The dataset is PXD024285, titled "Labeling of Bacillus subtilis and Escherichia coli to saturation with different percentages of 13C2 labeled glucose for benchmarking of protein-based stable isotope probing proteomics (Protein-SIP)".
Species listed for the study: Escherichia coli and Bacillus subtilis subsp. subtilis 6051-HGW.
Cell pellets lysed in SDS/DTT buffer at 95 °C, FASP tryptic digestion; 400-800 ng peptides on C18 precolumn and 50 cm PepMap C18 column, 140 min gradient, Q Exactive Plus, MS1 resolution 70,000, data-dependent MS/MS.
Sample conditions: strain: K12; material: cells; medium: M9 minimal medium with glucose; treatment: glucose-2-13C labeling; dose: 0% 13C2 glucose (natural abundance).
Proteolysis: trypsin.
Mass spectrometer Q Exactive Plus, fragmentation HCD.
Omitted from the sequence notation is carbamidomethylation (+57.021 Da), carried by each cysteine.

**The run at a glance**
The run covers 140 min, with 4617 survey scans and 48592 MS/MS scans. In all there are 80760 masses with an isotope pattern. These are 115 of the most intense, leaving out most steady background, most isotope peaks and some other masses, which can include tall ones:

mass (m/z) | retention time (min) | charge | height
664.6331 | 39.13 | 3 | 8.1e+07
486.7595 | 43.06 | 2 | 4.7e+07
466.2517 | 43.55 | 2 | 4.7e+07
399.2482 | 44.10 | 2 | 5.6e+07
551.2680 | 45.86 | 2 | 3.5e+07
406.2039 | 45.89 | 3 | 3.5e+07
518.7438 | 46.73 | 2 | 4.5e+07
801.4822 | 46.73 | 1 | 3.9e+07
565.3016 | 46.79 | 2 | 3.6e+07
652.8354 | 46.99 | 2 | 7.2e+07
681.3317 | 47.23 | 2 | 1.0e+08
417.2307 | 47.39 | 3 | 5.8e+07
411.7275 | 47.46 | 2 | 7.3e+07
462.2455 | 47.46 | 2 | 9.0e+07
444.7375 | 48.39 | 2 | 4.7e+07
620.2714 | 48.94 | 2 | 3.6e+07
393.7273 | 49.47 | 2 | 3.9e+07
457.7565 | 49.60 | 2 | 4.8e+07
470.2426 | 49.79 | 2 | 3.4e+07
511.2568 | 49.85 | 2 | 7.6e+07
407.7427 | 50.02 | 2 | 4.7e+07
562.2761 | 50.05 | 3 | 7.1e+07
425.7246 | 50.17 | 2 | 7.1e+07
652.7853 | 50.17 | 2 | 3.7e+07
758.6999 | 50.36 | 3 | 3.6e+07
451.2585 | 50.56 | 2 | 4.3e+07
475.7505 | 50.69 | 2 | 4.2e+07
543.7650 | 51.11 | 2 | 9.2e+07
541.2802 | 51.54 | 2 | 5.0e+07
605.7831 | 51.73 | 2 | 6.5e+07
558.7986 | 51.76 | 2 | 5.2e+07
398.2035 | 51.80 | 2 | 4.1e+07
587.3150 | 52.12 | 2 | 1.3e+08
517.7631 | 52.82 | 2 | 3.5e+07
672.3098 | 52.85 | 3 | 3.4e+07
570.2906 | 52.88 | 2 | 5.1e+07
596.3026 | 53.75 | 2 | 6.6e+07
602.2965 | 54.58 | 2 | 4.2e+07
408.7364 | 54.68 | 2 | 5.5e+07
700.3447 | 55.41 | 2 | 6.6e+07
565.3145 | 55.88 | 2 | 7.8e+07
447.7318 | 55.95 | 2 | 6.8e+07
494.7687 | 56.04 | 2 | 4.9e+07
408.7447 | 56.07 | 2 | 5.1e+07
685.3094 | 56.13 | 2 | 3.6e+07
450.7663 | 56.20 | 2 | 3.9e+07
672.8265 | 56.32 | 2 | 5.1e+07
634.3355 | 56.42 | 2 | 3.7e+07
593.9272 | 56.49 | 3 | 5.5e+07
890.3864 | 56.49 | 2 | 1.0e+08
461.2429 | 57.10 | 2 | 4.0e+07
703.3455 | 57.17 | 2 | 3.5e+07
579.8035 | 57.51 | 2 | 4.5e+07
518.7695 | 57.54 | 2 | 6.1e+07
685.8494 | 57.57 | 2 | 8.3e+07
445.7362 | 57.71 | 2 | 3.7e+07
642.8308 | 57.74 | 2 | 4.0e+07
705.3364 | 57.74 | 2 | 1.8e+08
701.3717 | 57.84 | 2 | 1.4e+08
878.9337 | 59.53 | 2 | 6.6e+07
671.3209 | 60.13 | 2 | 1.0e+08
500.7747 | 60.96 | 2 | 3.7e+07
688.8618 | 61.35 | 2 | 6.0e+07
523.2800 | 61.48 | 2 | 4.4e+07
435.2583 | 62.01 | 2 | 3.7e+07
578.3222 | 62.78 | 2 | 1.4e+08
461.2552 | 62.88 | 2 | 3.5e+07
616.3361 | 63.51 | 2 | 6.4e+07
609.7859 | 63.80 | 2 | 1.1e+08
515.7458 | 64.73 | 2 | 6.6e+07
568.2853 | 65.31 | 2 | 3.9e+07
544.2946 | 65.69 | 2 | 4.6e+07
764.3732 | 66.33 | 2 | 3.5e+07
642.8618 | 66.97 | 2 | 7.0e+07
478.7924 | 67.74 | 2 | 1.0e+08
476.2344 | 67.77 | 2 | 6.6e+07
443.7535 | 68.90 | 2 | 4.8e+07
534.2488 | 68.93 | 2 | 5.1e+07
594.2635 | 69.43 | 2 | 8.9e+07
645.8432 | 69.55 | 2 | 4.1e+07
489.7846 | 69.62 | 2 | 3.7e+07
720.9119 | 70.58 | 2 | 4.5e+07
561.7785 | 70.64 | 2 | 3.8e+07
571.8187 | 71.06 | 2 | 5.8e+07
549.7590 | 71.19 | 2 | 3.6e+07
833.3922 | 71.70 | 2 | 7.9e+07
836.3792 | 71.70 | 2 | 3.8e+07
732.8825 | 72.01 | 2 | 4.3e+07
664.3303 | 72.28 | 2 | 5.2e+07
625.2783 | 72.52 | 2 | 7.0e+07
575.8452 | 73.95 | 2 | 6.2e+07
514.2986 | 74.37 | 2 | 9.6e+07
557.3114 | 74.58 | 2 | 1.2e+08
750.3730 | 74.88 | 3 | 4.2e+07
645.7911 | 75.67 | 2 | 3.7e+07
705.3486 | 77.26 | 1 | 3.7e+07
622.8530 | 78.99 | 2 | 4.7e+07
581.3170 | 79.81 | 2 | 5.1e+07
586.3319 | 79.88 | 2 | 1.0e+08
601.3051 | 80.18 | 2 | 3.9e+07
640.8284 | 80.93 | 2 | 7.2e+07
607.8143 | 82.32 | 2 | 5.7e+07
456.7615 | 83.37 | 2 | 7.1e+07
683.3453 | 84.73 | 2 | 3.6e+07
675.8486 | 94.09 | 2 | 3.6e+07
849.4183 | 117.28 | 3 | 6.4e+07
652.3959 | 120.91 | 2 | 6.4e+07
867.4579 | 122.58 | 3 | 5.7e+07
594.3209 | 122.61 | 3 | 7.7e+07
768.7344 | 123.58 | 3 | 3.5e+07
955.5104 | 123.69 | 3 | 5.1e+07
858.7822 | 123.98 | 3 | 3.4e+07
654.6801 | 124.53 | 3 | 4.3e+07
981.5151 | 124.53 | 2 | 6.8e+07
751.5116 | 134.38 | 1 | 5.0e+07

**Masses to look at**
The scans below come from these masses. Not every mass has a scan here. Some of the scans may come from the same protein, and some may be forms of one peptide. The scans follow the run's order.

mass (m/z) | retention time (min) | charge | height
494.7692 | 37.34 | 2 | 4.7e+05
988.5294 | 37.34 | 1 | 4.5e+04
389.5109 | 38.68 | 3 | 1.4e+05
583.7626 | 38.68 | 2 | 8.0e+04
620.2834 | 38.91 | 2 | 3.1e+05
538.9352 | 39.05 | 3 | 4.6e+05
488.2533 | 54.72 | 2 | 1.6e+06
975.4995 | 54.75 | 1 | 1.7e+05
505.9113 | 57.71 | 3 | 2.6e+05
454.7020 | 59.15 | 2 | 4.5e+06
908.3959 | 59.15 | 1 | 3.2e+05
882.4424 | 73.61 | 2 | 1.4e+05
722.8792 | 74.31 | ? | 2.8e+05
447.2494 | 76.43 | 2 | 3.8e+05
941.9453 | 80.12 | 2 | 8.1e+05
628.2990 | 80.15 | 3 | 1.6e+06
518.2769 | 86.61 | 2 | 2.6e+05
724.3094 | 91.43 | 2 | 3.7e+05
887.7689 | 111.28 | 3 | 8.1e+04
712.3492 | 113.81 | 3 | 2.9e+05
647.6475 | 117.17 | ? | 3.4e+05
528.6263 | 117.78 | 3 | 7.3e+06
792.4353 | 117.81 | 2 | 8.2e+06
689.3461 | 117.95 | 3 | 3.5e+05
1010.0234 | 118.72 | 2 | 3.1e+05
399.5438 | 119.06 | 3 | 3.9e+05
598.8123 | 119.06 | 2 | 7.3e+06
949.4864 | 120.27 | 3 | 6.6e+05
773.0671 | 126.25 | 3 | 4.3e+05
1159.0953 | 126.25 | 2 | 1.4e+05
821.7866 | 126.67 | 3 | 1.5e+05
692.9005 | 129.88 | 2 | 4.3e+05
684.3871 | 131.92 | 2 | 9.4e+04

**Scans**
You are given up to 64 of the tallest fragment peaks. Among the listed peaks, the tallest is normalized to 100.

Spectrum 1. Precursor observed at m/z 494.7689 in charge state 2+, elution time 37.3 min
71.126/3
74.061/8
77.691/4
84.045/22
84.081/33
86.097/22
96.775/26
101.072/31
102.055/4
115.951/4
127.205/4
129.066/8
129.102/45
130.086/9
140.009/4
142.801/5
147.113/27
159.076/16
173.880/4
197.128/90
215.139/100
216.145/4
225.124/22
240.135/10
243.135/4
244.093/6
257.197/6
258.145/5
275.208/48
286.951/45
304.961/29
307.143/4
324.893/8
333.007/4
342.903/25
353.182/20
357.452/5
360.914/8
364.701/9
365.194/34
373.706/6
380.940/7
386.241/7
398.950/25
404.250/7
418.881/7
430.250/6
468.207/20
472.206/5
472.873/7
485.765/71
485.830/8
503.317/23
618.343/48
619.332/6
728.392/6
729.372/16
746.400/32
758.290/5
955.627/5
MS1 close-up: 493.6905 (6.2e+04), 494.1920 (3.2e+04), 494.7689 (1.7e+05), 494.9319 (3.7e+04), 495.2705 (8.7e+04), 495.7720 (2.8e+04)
Ion assignments:
  215.139 a2
  485.765 prec-H2O 2+
  618.343 y5
  275.208 y2
  129.102 y1-H2O
  365.194 y6-NH3 2+
  84.081 imm. K-NH3
  746.400 y6
  101.072 imm. Q
  147.113 y1
  503.317 y4
  225.124 b2-H2O
  84.045 imm. E-H2O
  86.097 imm. L/I
  468.207 b4-H2O
  353.182 b3-H2O
  729.372 y6-NH3
  240.135 internal-EK-H2O
  364.701 y6-H2O 2+
  130.086 y1-NH3
  404.250 y3
  386.241 y3-H2O
  430.250 y7 2+
  257.197 y2-H2O
  373.706 y6 2+
  728.392 y6-H2O
  244.093 internal-QD
  258.145 internal-EK
  472.206 internal-QDVE
  102.055 a1
  216.145 a2 iso1
  243.135 b2
ID: EIQDVEKK
Est. probability: 0.99

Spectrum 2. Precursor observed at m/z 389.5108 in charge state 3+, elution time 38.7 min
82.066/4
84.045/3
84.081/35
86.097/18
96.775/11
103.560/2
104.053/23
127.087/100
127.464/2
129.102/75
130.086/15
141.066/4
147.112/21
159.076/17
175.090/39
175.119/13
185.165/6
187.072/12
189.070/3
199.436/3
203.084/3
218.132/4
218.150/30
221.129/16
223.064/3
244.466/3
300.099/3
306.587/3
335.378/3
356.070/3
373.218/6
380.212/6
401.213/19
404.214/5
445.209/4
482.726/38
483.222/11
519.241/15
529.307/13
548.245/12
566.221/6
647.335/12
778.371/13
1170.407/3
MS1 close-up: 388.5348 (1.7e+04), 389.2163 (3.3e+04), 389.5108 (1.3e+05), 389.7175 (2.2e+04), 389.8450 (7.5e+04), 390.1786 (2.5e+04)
Ion assignments:
  129.102 y1-H2O
  175.090 a2
  482.726 y9 2+
  84.081 imm. K-NH3
  218.150 y2
  104.053 imm. M
  147.112 y1
  130.086 y1-NH3
  519.241 y5
  778.371 y7
  548.245 y10 2+
  647.335 y6
  404.214 y4
  445.209 y8-H2O 2+
  203.084 b2
  84.045 imm. E-H2O
ID: AMGEMKN[+0.9840]GEAK
Est. probability: 0.99

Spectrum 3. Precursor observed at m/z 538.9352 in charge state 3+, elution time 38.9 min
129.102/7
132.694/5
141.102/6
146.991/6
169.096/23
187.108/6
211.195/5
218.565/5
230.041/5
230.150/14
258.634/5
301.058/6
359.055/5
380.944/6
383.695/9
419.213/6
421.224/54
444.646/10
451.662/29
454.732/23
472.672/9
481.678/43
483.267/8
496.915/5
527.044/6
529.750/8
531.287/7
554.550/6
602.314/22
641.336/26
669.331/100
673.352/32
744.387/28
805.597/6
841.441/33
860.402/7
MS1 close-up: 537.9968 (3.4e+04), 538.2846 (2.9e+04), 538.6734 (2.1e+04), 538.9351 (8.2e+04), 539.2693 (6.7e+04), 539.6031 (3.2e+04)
Ion assignments: none made
ID: not identified

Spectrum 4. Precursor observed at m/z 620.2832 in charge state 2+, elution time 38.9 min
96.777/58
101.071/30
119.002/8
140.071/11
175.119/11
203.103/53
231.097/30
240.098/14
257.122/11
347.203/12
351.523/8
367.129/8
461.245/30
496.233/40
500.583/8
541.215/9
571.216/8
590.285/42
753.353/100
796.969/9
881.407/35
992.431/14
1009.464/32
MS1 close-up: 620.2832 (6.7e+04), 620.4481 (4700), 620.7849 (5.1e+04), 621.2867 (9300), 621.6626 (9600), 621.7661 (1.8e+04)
Ion assignments:
  753.353 y6
  203.103 a2
  590.285 y5
  496.233 y8-H2O 2+
  881.407 y7
  1009.464 y8
  101.071 imm. Q
  231.097 b2
  461.245 y4
  992.431 y8-NH3
  347.203 y3
  257.122 internal-QQ
  175.119 y1
ID: TEQQYENATR
Est. probability: 0.99

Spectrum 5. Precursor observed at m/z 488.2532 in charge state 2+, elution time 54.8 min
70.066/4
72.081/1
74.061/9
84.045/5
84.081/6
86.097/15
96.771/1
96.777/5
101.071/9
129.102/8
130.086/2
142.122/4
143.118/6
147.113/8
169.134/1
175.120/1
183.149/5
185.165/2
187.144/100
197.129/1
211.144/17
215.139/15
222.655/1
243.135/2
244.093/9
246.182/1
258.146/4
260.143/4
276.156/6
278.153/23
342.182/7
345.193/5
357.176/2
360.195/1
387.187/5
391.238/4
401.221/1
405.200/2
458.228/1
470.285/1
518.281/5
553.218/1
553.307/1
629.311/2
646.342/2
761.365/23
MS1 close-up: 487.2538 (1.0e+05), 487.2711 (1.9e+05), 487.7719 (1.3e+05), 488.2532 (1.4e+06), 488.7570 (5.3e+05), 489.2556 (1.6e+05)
Ion assignments:
  187.144 a2
  761.365 y6
  215.139 b2
  86.097 imm. L/I
  74.061 a1
  244.093 internal-DQ
  101.071 imm. Q
  129.102 y1-H2O
  147.113 y1
  84.081 imm. K-NH3
  276.156 y2
  84.045 imm. E-H2O
  518.281 y4
  387.187 y3-H2O
  258.146 y2-H2O
  243.135 internal-LE
  405.200 y3
  629.311 y5-NH3
  646.342 y5
  357.176 internal-LDQ
  130.086 y1-NH3
  197.129 b2-H2O
  553.307 b5-H2O
  458.228 b4
ID: TLDQLEEK
Est. probability: 0.99

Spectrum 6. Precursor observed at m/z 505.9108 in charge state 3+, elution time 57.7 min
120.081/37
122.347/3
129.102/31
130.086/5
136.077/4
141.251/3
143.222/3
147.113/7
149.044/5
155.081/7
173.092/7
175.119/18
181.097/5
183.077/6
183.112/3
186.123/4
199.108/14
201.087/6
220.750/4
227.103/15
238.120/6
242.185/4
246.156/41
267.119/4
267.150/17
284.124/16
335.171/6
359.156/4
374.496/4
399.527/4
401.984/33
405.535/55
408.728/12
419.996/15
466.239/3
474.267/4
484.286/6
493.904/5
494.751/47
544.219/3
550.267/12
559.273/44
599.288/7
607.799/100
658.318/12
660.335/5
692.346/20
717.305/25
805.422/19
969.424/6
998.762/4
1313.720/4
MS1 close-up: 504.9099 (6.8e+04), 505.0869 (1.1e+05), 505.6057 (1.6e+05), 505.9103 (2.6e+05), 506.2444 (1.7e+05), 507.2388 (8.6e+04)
Ion assignments:
  607.799 y10 2+
  405.535 y10 3+
  494.751 y8 2+
  559.273 y9 2+
  246.156 y2
  175.119 y1
  284.124 b3-H2O
  227.103 internal-PE
  199.108 internal-TP
  550.267 y9-H2O 2+
  658.318 y11 2+
  408.728 y6 2+
  599.288 y10-NH3 2+
  173.092 a2
  183.077 b2-H2O
  201.087 b2
  181.097 internal-TP-H2O
  474.267 y4
  466.239 y7 2+
ID: EATPEGDRWVEAR
Est. probability: 0.99

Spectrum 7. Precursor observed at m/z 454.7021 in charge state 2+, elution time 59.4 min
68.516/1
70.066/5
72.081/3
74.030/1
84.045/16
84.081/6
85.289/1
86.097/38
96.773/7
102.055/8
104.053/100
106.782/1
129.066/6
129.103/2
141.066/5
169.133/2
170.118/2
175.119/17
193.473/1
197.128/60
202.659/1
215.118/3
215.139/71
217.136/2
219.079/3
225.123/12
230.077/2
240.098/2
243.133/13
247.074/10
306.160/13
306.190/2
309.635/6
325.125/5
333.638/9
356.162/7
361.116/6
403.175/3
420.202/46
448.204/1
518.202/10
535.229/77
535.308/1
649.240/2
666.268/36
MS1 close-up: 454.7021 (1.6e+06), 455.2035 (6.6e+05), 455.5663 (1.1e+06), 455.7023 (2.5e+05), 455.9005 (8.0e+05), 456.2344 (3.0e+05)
Ion assignments:
  104.053 imm. M
  535.229 y4
  215.139 a2
  420.202 y3
  86.097 imm. L/I
  666.268 y5
  175.119 y1
  84.045 imm. E-H2O
  306.160 y2
  243.133 b2
  225.123 b2-H2O
  247.074 internal-MD
  518.202 y4-NH3
  333.638 y5 2+
  102.055 a1
  356.162 b3-H2O
  361.116 internal-MDN
  325.125 y5-NH3 2+
  219.079 internal-MD-CO
  403.175 y3-NH3
  230.077 internal-DN
  649.240 y5-NH3
ID: ELMDNMR
Est. probability: 0.99

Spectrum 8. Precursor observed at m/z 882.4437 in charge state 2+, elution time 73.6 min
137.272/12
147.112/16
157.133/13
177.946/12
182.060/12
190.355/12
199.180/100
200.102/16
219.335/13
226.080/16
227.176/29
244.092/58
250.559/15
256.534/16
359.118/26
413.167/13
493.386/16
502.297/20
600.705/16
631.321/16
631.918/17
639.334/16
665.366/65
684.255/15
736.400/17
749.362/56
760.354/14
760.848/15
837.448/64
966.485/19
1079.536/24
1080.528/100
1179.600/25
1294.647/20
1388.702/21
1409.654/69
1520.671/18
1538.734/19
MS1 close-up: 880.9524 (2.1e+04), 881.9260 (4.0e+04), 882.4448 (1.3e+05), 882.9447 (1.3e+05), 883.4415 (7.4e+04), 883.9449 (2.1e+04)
Ion assignments:
  1080.528 y9
  199.180 a2
  1409.654 y12
  665.366 y5
  837.448 y7
  244.092 internal-QD
  227.176 b2
  359.118 internal-QDD
  1179.600 y10
  502.297 y4
  966.485 y8
  1520.671 y13-NH3
  736.400 y6
  147.112 y1
  760.848 y13-NH3 2+
  760.354 y13-H2O 2+
ID: LIQDDVNETAYNQIK
Est. probability: 0.99

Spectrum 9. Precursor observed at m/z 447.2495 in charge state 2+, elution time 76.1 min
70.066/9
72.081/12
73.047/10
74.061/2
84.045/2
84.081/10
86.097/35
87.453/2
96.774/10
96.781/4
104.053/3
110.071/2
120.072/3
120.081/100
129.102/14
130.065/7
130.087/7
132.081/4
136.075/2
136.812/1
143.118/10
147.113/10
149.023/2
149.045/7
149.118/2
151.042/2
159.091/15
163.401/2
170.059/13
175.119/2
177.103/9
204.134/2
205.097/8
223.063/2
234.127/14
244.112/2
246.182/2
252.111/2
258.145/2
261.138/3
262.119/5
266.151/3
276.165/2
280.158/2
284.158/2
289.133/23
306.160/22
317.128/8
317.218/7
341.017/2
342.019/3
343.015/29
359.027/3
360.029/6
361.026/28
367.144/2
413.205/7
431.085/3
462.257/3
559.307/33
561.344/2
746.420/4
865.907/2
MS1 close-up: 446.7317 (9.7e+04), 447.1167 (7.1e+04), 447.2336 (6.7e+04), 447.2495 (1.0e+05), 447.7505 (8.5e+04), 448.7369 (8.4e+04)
Ion assignments:
  120.081 imm. F
  86.097 imm. L/I
  234.127 a3
  129.102 y1-H2O
  72.081 imm. V
  147.113 y1
  84.081 imm. K-NH3
  177.103 a2
  205.097 b2
  130.087 y1-NH3
  317.218 y3
  262.119 b3
  746.420 y8
  104.053 imm. M
  561.344 y5
  246.182 y2
ID: FGGALMAVK
Est. probability: 0.99

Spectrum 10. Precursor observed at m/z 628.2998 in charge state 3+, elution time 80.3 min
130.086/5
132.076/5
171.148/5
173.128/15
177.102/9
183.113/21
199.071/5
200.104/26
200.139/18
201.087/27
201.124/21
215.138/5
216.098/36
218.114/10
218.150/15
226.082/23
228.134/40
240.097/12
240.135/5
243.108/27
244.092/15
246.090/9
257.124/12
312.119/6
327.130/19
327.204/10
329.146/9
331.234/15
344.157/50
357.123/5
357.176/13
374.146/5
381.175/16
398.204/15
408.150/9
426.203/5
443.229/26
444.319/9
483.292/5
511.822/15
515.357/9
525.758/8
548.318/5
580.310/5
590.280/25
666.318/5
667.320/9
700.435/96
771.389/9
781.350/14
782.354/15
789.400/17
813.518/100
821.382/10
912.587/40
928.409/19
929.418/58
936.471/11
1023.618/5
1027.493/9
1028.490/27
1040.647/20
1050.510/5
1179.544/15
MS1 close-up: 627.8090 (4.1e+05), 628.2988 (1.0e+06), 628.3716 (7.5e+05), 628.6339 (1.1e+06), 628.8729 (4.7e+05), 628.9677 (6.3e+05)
Ion assignments:
  929.418 y8-H2O
  201.087 y2-NH3
  200.104 y2-H2O
  590.280 b10 2+
  183.113 b2-H2O
  201.124 b2
  789.400 b7
  1179.544 b10
  173.128 a2
  357.176 internal-NEL
  936.471 b8
  218.114 y2
  329.146 y3-NH3
  771.389 b7-H2O
  525.758 b9 2+
  374.146 internal-MNQ
  1050.510 b9
ID: VTEKETTFNELMNQQA
Est. probability: 0.90
Probable co-eluting peptide: TNQVLGQALLAK/2 at m/z 628.37, with b2 216.098, y2 218.150, y3 331.234, b3 344.157, b4 443.229, y4 444.319, y5 515.357, y7 700.435, y8 813.518, y9 912.587, y10 1040.647

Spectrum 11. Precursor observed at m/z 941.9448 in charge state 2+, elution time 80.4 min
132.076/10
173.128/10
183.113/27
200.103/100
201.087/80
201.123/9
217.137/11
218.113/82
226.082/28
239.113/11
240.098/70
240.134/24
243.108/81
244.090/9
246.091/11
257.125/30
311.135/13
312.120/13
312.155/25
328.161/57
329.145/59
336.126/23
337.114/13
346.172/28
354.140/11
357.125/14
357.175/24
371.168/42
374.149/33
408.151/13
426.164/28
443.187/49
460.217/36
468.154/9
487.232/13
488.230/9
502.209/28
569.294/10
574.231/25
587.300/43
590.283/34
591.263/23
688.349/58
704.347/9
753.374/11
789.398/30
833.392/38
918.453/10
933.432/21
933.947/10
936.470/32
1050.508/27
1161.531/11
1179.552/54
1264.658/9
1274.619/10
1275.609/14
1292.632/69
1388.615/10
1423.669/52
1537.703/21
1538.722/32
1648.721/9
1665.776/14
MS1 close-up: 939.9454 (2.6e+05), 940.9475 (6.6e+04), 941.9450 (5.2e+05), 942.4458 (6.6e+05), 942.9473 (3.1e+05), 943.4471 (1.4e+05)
Same neutral mass as scan 10, in a different charge state and at about the same time. Recurring here: that scan's b2, b7, b8, b9, b10, b10 2+ and y2.
Ion assignments:
  200.103 y2-H2O
  218.113 y2
  243.108 internal-NQ
  201.087 y2-NH3
  1292.632 b11
  329.145 y3-NH3
  688.349 b6
  328.161 y3-H2O
  1179.552 b10
  1423.669 b12
  443.187 y4-NH3
  587.300 b5
  371.168 internal-NQQ
  833.392 y7
  460.217 y4
  590.283 b10 2+
  374.149 internal-MNQ
  936.470 b8
  257.125 internal-QQ
  789.398 b7
  346.172 y3
  502.209 internal-MNQQ
  226.082 internal-NE-H2O
  1050.508 b9
  183.113 b2-H2O
  574.231 y5-NH3
  312.155 b3-H2O
  357.175 internal-NEL
  591.263 y5
  1537.703 b13
  933.432 prec-NH3 2+
  1665.776 b14
  1275.609 b11-NH3
  487.232 internal-LMNQ
  246.091 internal-MN
  1161.531 b10-H2O
  1274.619 b11-H2O
  173.128 a2
  569.294 b5-H2O
  918.453 b8-H2O
  201.123 b2
  244.090 internal-NE
  1648.721 b14-NH3
  704.347 y6
ID: VTEKETTFNELMNQQA
Est. probability: 0.99

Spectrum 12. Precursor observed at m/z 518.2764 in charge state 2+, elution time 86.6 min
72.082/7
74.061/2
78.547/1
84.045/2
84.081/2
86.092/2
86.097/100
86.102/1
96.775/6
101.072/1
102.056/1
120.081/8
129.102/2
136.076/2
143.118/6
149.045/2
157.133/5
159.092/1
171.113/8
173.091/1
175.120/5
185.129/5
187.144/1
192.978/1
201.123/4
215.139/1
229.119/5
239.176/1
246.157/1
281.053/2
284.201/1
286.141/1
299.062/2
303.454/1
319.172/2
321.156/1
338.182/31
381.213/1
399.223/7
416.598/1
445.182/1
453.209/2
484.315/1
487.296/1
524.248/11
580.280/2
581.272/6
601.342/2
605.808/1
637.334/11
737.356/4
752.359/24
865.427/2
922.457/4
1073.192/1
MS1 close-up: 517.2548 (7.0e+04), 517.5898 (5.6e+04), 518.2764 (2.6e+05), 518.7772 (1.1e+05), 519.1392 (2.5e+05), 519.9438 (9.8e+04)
Ion assignments:
  86.097 imm. L/I
  338.182 y2
  752.359 y6
  637.334 y5
  524.248 y4
  171.113 b2
  399.223 b4
  143.118 a2
  175.120 y1
  185.129 internal-IA
  157.133 internal-IA-CO
  229.119 internal-ID
  922.457 y8
  201.123 internal-ID-CO
  453.209 y3
  319.172 y5 2+
  865.427 y7
  136.076 imm. Y
  286.141 internal-GID
  381.213 b4-H2O
  284.201 b3
  321.156 y2-NH3
ID: LGIDIADYR
Est. probability: 0.99

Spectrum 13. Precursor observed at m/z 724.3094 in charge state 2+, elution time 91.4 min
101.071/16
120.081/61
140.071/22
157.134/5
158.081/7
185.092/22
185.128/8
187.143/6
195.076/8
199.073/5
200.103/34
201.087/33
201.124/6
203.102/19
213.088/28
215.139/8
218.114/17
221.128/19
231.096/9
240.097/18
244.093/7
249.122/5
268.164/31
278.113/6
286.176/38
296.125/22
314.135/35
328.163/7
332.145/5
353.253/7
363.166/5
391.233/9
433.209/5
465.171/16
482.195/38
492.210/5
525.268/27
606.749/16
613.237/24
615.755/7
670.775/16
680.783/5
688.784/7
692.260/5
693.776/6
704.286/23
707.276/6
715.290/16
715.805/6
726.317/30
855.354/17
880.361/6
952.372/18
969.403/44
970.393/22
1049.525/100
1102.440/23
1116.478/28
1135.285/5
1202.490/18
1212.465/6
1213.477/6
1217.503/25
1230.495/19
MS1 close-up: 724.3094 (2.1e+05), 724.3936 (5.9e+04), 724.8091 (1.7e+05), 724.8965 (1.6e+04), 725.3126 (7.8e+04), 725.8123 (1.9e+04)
Ion assignments: none made
ID: not identified

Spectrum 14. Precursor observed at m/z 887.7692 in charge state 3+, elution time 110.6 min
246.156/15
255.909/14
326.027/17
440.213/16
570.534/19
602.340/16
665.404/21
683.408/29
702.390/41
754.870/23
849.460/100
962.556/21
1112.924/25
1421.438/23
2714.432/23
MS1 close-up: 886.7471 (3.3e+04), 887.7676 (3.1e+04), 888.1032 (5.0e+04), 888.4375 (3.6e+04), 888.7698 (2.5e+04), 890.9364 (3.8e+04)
Ion assignments:
  849.460 y7
  702.390 y6
  683.408 b7
  665.404 b7-H2O
  440.213 internal-LPND
  246.156 y2
ID: LTGGLQLPNDETGDCQLFTQNLAR
Est. probability: 0.60

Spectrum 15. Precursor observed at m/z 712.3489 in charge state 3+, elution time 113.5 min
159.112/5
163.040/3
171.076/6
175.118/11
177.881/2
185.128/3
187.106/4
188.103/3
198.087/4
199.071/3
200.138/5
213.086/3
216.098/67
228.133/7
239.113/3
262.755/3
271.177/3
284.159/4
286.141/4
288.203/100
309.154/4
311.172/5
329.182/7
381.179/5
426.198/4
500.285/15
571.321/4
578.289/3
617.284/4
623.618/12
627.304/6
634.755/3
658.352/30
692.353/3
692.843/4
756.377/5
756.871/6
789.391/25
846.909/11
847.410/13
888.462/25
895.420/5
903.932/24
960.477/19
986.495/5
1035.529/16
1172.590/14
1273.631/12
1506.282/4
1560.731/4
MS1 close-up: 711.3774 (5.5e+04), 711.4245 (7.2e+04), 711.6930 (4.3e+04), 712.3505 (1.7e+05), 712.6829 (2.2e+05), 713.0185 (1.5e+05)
Ion assignments:
  288.203 y2
  216.098 b2
  658.352 y6
  789.391 y7
  888.462 y8
  903.932 y15 2+
  960.477 y16 2+
  1035.529 y9
  500.285 y4
  1172.590 y10
  847.410 y14 2+ iso1
  1273.631 y11
  175.118 y1
  846.909 y14 2+
  228.133 internal-NL
  329.182 b3
  756.871 y13-NH3 2+
  756.377 y13-H2O 2+
  311.172 b3-H2O
  895.420 y15-NH3 2+
  200.138 internal-NL-CO
  571.321 y5
  198.087 b2-H2O
  692.843 y12-NH3 2+
  426.198 b4-NH3
  239.113 internal-TH
  213.086 internal-PD
  199.071 b2-NH3
  188.103 a2
  692.353 y12-H2O 2+
  271.177 y2-NH3
  578.289 y10-NH3 2+
ID: TNLNYQQTHFVMSAPDIR
Est. probability: 0.99

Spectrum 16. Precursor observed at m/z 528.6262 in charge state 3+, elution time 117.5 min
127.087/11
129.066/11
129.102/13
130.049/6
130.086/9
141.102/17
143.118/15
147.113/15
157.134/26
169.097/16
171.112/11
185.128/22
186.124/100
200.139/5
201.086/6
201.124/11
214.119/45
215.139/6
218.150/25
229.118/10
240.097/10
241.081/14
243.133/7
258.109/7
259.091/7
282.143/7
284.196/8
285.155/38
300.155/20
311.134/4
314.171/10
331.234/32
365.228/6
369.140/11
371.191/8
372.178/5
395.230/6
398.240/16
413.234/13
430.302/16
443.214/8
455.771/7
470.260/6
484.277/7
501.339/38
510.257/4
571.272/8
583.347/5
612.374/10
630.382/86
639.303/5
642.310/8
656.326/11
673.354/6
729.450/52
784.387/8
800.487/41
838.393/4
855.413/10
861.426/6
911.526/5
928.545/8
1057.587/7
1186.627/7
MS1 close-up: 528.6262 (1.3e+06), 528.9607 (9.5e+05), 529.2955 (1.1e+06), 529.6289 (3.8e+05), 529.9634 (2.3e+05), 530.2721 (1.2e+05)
Ion assignments:
  186.124 a2
  630.382 y6
  729.450 y7
  214.119 b2
  800.487 y8
  285.155 b3
  501.339 y5
  331.234 y3
  157.134 internal-AL-CO
  218.150 y2
  185.128 internal-AL
  300.155 internal-AVE
  398.240 b4
  430.302 y4
  147.113 y1
  143.118 internal-VA-CO
  241.081 internal-EE-H2O
  129.102 y1-H2O
  201.124 y2-NH3
  656.326 b6
  171.112 internal-VA
  229.118 internal-VE
  240.097 internal-EQ-H2O
  314.171 internal-ALE
  855.413 b8
  612.374 y6-H2O
  130.086 y1-NH3
  284.196 internal-VAL
  784.387 b7
  928.545 y9
  371.191 internal-AVEA
  443.214 internal-ALEE
  258.109 internal-EQ
  243.133 internal-LE
  1057.587 y10
  455.771 y9-H2O 2+
  282.143 internal-AVE-H2O
  1186.627 y11
  259.091 internal-EE
  201.086 internal-EA
  365.228 y7 2+
  215.139 internal-LE-CO
  372.178 internal-LEE
  200.139 y2-H2O
  639.303 b6-NH3
  911.526 y9-NH3
  838.393 b8-NH3
  510.257 b5-NH3
ID: NVALEEQAVEAVLAK
Est. probability: 0.99

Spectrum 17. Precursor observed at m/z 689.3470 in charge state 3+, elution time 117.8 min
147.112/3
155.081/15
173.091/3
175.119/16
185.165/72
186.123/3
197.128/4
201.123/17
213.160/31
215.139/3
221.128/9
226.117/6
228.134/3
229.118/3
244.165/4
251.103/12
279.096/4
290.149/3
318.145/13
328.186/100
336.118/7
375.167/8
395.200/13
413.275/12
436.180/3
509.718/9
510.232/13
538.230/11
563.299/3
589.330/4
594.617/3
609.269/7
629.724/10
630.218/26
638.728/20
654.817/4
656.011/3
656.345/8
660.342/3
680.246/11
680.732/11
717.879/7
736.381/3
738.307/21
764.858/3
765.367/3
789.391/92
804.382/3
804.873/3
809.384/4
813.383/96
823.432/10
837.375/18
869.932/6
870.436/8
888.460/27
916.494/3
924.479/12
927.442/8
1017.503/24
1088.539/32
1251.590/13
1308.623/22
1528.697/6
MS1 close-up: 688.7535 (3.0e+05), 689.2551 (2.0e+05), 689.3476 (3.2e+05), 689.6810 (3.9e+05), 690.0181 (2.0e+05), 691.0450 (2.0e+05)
Ion assignments:
  328.186 b3
  813.383 y14 2+
  789.391 y6
  185.165 a2
  1088.539 y9
  213.160 b2
  888.460 y7
  1017.503 y8
  1308.623 y11
  201.123 internal-DL-CO
  175.119 y1
  155.081 internal-PG
  395.200 y6 2+
  318.145 internal-PGY
  538.230 internal-PGYGY
  870.436 y15 2+ iso1
  927.442 y16 2+
  375.167 internal-PGYG
  609.269 internal-PGYGYA
  869.932 y15 2+
  1528.697 y13
  197.128 internal-VP
  654.817 y11 2+
  765.367 y13 2+ iso1
  563.299 y4
  229.118 internal-DL
  804.382 y14-H2O 2+
  764.858 y13 2+
  804.873 y14-NH3 2+
ID: LVDLPGYGYAEVPEEMKR
Est. probability: 0.99
Probable co-eluting peptide: DYGVGSDVYSVTSFTELAR/3 at m/z 689.33, with b2 279.096, b3 336.118, y5 589.330, y7 823.432, y8 924.479

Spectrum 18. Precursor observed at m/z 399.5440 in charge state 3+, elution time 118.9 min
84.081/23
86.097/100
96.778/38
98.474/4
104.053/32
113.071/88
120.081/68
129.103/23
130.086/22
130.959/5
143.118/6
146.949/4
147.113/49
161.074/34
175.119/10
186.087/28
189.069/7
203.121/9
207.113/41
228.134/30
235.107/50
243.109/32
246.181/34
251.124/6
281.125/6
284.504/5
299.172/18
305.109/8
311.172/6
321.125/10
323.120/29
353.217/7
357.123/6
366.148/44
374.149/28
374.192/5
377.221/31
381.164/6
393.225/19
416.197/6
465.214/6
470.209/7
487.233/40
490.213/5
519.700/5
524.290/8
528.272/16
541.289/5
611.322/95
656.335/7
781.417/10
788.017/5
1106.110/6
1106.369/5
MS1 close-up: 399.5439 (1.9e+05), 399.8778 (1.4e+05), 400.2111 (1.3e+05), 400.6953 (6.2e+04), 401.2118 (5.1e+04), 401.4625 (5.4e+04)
Ion assignments:
  86.097 imm. L/I
  611.322 y5
  120.081 imm. F
  235.107 internal-SF
  147.113 y1
  366.148 internal-SFM
  207.113 internal-SF-CO
  487.233 b5
  161.074 a2
  246.181 y2
  104.053 imm. M
  377.221 y3
  228.134 internal-IN
  186.087 internal-NA
  84.081 imm. K-NH3
  129.103 y1-H2O
  130.086 y1-NH3
  299.172 internal-INA
  781.417 y7
  524.290 y4
  189.069 b2
  470.209 b5-NH3
  416.197 b4
  465.214 internal-VSFM
ID: GMINAVSFMVK
Est. probability: 0.99

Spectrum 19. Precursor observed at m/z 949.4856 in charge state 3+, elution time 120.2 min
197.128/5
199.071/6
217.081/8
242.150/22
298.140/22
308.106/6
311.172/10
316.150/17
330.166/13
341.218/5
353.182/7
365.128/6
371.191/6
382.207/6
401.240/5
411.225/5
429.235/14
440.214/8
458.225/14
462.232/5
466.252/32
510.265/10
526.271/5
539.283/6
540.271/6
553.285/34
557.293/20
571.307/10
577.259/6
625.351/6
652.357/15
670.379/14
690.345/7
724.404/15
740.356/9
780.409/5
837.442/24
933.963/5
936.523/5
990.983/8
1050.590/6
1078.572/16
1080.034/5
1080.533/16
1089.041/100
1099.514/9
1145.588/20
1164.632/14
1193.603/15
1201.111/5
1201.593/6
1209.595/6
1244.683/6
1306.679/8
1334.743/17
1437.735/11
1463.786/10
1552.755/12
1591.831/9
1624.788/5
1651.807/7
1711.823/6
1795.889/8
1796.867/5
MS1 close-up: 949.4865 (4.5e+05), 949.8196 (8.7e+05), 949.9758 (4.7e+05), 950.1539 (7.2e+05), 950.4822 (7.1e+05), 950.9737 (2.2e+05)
Ion assignments:
  1089.041 y21 2+
  553.285 y5
  466.252 y4
  837.442 y8
  242.150 internal-LQ
  298.140 b3-H2O
  1145.588 y22 2+
  557.293 b5
  316.150 b3
  1078.572 y10
  1080.533 y21-NH3 2+
  652.357 y6
  1193.603 y11
  670.379 b6
  429.235 b4
  458.225 internal-SELQ
  330.166 internal-SEL
  1552.755 y14
  1437.735 y13
  311.172 internal-PVN
  1795.889 y17
  1306.679 y12
  990.983 y19 2+
  217.081 internal-SE
  353.182 internal-ELQ-H2O
  1651.807 y15
  540.271 b5-NH3
  371.191 internal-ELQ
  539.283 b5-H2O
  382.207 internal-PVNA
  199.071 internal-SE-H2O
  197.128 internal-PV
  1201.111 y23-NH3 2+
  780.409 y7
  1080.034 y21-H2O 2+
  933.963 y18 2+
  411.225 b4-H2O
  401.240 a4
ID: VSELQIPVNAGSVDMLDQLGQVSPGHR
Est. probability: 0.99
Probable co-eluting peptide: FCGAEGLNNVITLSTFR/2 at m/z 949.97, with b2 308.106, b3 365.128, y4 510.265, y6 724.404, y9 1050.590, y10 1164.632, y12 1334.743, y13 1463.786

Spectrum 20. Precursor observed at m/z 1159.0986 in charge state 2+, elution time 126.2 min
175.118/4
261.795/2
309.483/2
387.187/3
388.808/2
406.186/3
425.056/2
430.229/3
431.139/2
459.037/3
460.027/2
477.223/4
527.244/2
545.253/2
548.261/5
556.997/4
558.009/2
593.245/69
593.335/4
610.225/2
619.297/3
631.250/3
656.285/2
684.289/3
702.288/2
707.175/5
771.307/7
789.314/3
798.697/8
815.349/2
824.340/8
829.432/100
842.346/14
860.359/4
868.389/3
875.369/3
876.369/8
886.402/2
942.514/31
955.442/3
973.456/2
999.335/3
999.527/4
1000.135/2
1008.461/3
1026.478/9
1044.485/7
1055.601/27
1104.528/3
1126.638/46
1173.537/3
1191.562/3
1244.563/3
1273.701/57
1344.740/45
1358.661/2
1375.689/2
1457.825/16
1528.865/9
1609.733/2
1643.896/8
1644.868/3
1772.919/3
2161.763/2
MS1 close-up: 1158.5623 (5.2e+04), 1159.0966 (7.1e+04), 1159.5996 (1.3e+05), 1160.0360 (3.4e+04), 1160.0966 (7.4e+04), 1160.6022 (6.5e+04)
Ion assignments:
  829.432 y8
  1273.701 y12
  1126.638 y11
  1344.740 y13
  942.514 y9
  1055.601 y10
  1457.825 y14
  842.346 b9-H2O
  1528.865 y15
  1026.478 b11-H2O
  1643.896 y16
  771.307 b8-H2O
  1044.485 b11
  548.261 y5
  860.359 b9
  175.118 y1
  477.223 y4
  1173.537 b12-H2O
  387.187 internal-TGLD
  955.442 b10-H2O
  619.297 y6
  789.314 b8
  1244.563 b13-H2O
  1772.919 y17
  1191.562 b12
  430.229 b5
  406.186 y3
  1375.689 b14
  527.244 b6-H2O
  545.253 b6
  656.285 b7-H2O
  973.456 b10
  431.139 internal-DEDA
ID: SATGLDEDALAFALLPLAAACAR
Est. probability: 0.99

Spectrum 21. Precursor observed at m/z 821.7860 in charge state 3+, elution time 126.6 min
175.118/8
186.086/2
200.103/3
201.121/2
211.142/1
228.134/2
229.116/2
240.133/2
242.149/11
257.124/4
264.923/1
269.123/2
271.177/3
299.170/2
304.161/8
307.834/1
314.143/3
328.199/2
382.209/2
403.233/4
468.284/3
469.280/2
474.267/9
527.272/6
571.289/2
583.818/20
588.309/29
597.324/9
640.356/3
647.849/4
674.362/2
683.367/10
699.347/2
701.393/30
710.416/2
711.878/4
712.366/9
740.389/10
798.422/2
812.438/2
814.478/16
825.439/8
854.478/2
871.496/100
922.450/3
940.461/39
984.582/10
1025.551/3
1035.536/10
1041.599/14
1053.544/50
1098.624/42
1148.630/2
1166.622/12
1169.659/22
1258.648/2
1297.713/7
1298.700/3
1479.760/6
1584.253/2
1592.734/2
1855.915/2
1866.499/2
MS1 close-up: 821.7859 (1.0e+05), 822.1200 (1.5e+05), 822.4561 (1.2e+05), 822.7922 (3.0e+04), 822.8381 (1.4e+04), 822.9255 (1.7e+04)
Ion assignments:
  871.496 y8
  1053.544 b10
  1098.624 y11
  940.461 b9
  701.393 y6
  588.309 y5
  1169.659 y12
  814.478 y7
  1041.599 y10
  1166.622 b11
  242.149 internal-LQ
  984.582 y9
  1035.536 b10-H2O
  597.324 b6
  474.267 y4
  175.118 y1
  304.161 y2
  825.439 b8
  1297.713 y13
  1479.760 b15
  257.124 internal-QAG
  403.233 y3
  1025.551 a10
  922.450 b9-H2O
  468.284 b5
  314.143 internal-QAGG
  200.103 internal-QA
  640.356 y13-H2O 2+
  1148.630 b11-H2O
  228.134 internal-LN
  201.121 internal-VE-CO
  299.170 internal-LNA
  854.478 y8-NH3
  710.416 b7
  229.116 internal-VE
  571.289 y5-NH3
  186.086 internal-NA
  211.142 b2
ID: LPASVELDDLLQAGGIGLLNAVER
Est. probability: 0.95

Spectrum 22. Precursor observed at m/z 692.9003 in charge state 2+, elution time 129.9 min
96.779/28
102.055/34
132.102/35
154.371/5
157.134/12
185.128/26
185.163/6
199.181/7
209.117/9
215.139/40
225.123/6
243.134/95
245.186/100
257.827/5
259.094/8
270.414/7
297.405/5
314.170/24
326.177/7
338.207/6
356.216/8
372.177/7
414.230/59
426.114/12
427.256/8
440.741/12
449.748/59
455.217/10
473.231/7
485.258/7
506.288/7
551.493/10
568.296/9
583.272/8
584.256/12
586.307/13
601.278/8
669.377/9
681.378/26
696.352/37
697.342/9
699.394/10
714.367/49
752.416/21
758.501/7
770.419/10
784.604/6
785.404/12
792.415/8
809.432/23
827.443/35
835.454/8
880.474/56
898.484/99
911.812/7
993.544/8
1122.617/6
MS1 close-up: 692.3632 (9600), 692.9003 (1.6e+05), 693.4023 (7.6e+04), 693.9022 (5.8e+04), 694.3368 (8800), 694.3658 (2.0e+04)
Ion assignments:
  245.186 y2
  898.484 b8
  243.134 internal-IE
  880.474 b8-H2O
  714.367 b6
  215.139 internal-TI
  696.352 b6-H2O
  827.443 b7
  132.102 y1
  102.055 imm. E
  185.128 internal-LA
  314.170 internal-ALE
  809.432 b7-H2O
  157.134 internal-LA-CO
  584.256 b5-NH3
  455.217 b4-NH3
  697.342 b6-NH3
  427.256 internal-ELLA
  993.544 b9-H2O
  356.216 y3-H2O
  583.272 b5-H2O
  259.094 internal-EE
  601.278 b5
  485.258 internal-IEEL
  326.177 b3-NH3
  372.177 internal-IEE
  1122.617 b10-H2O
  225.123 internal-IE-H2O
ID: QTIEELLALELL
Est. probability: 0.99

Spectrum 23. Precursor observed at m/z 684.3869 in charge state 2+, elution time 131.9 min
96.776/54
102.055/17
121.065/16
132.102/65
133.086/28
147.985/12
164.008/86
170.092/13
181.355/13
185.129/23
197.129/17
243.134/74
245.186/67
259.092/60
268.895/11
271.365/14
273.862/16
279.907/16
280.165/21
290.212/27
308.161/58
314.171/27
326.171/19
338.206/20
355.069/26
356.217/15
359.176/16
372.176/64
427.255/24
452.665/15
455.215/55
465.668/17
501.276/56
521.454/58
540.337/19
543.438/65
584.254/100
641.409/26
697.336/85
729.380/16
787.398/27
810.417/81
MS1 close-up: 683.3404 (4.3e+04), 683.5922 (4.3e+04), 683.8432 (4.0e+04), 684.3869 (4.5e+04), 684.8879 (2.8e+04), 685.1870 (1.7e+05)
Compared with scan 22, the neutral mass is about 17.03 Da lighter. The peaks in common include that scan's y1 and y2. Shifted by that mass: that scan's b5 to 584.254, b6 to 697.336, b7 to 810.417.
Ion assignments:
  584.254 b5
  697.336 b6
  810.417 b7
  245.186 y2
  132.102 y1
  372.176 internal-IEE
  308.161 b3-H2O
  455.215 b4
  314.171 internal-ALE
  427.255 internal-ELLA
  326.171 b3
  540.337 y5-H2O
  102.055 imm. E
  356.217 y3-H2O
ID: [-17.0265]-QTIEELLALELL
Est. probability: 0.99

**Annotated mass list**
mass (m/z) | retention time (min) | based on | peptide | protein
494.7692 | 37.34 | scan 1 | EIQDVEKK | tmaR
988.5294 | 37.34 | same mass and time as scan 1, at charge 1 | EIQDVEKK | tmaR
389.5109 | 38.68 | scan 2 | AMGEMKN[+0.9840]GEAK | tmaR
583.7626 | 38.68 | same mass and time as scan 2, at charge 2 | AMGEMKN[+0.9840]GEAK | tmaR
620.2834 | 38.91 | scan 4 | TEQQYENATR | dadA
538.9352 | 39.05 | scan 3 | unknown | -
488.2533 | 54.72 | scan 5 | TLDQLEEK | slyA
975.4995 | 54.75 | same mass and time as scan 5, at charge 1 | TLDQLEEK | slyA
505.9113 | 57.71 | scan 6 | EATPEGDRWVEAR | moaE
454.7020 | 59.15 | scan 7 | ELMDNMR | tig
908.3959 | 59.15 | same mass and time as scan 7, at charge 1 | ELMDNMR | tig
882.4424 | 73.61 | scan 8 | LIQDDVNETAYNQIK | eutB
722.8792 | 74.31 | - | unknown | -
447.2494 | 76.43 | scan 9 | FGGALMAVK | usg
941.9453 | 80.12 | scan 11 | VTEKETTFNELMNQQA | tig
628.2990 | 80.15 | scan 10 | VTEKETTFNELMNQQA | tig
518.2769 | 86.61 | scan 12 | LGIDIADYR | fliA
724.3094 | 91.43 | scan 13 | unknown | -
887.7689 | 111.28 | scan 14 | LTGGLQLPNDETGDCQLFTQNLAR (uncertain) | dadA, if the peptide is right
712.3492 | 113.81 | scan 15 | TNLNYQQTHFVMSAPDIR | engB
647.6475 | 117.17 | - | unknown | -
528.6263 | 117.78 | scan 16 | NVALEEQAVEAVLAK | tig
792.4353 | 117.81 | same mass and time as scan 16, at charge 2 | NVALEEQAVEAVLAK | tig
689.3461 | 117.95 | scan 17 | LVDLPGYGYAEVPEEMKR | engB
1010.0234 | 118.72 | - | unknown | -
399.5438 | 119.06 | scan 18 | GMINAVSFMVK | rpmD
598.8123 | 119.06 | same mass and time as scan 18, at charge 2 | GMINAVSFMVK | rpmD
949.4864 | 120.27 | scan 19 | VSELQIPVNAGSVDMLDQLGQVSPGHR | lysA
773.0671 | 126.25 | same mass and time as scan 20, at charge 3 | SATGLDEDALAFALLPLAAACAR | cdd
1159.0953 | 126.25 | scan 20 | SATGLDEDALAFALLPLAAACAR | cdd
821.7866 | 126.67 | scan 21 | LPASVELDDLLQAGGIGLLNAVER | fliA
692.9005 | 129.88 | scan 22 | QTIEELLALELL | lysA
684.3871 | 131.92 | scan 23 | [-17.0265]-QTIEELLALELL | lysA

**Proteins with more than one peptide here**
- Scans 1 and 2: 2 peptides of Pole-localizer protein TmaR (tmaR, P0A8M8). These scans cover residues 27-34 and 99-109 of its 109 residues.
- Scans 7, 10, 11 and 16: 3 peptides of Trigger factor (tig, P0A851). These scans cover residues 393-414 and 417-432 of its 432 residues.
- Scans 12 and 21: 2 peptides of RNA polymerase sigma factor FliA (fliA, P0AEM8). These scans cover residues 35-58 and 124-132 of its 239 residues.
- Scans 15 and 17: 2 peptides of Probable GTP-binding protein EngB (engB, Q8X8H0). These scans cover residues 2-19 and 76-93 of its 210 residues.
- Scans 19, 22 and 23: 2 peptides of Diaminopimelate decarboxylase (lysA, P00861). These scans cover residues 112-138 and 409-420 of its 420 residues.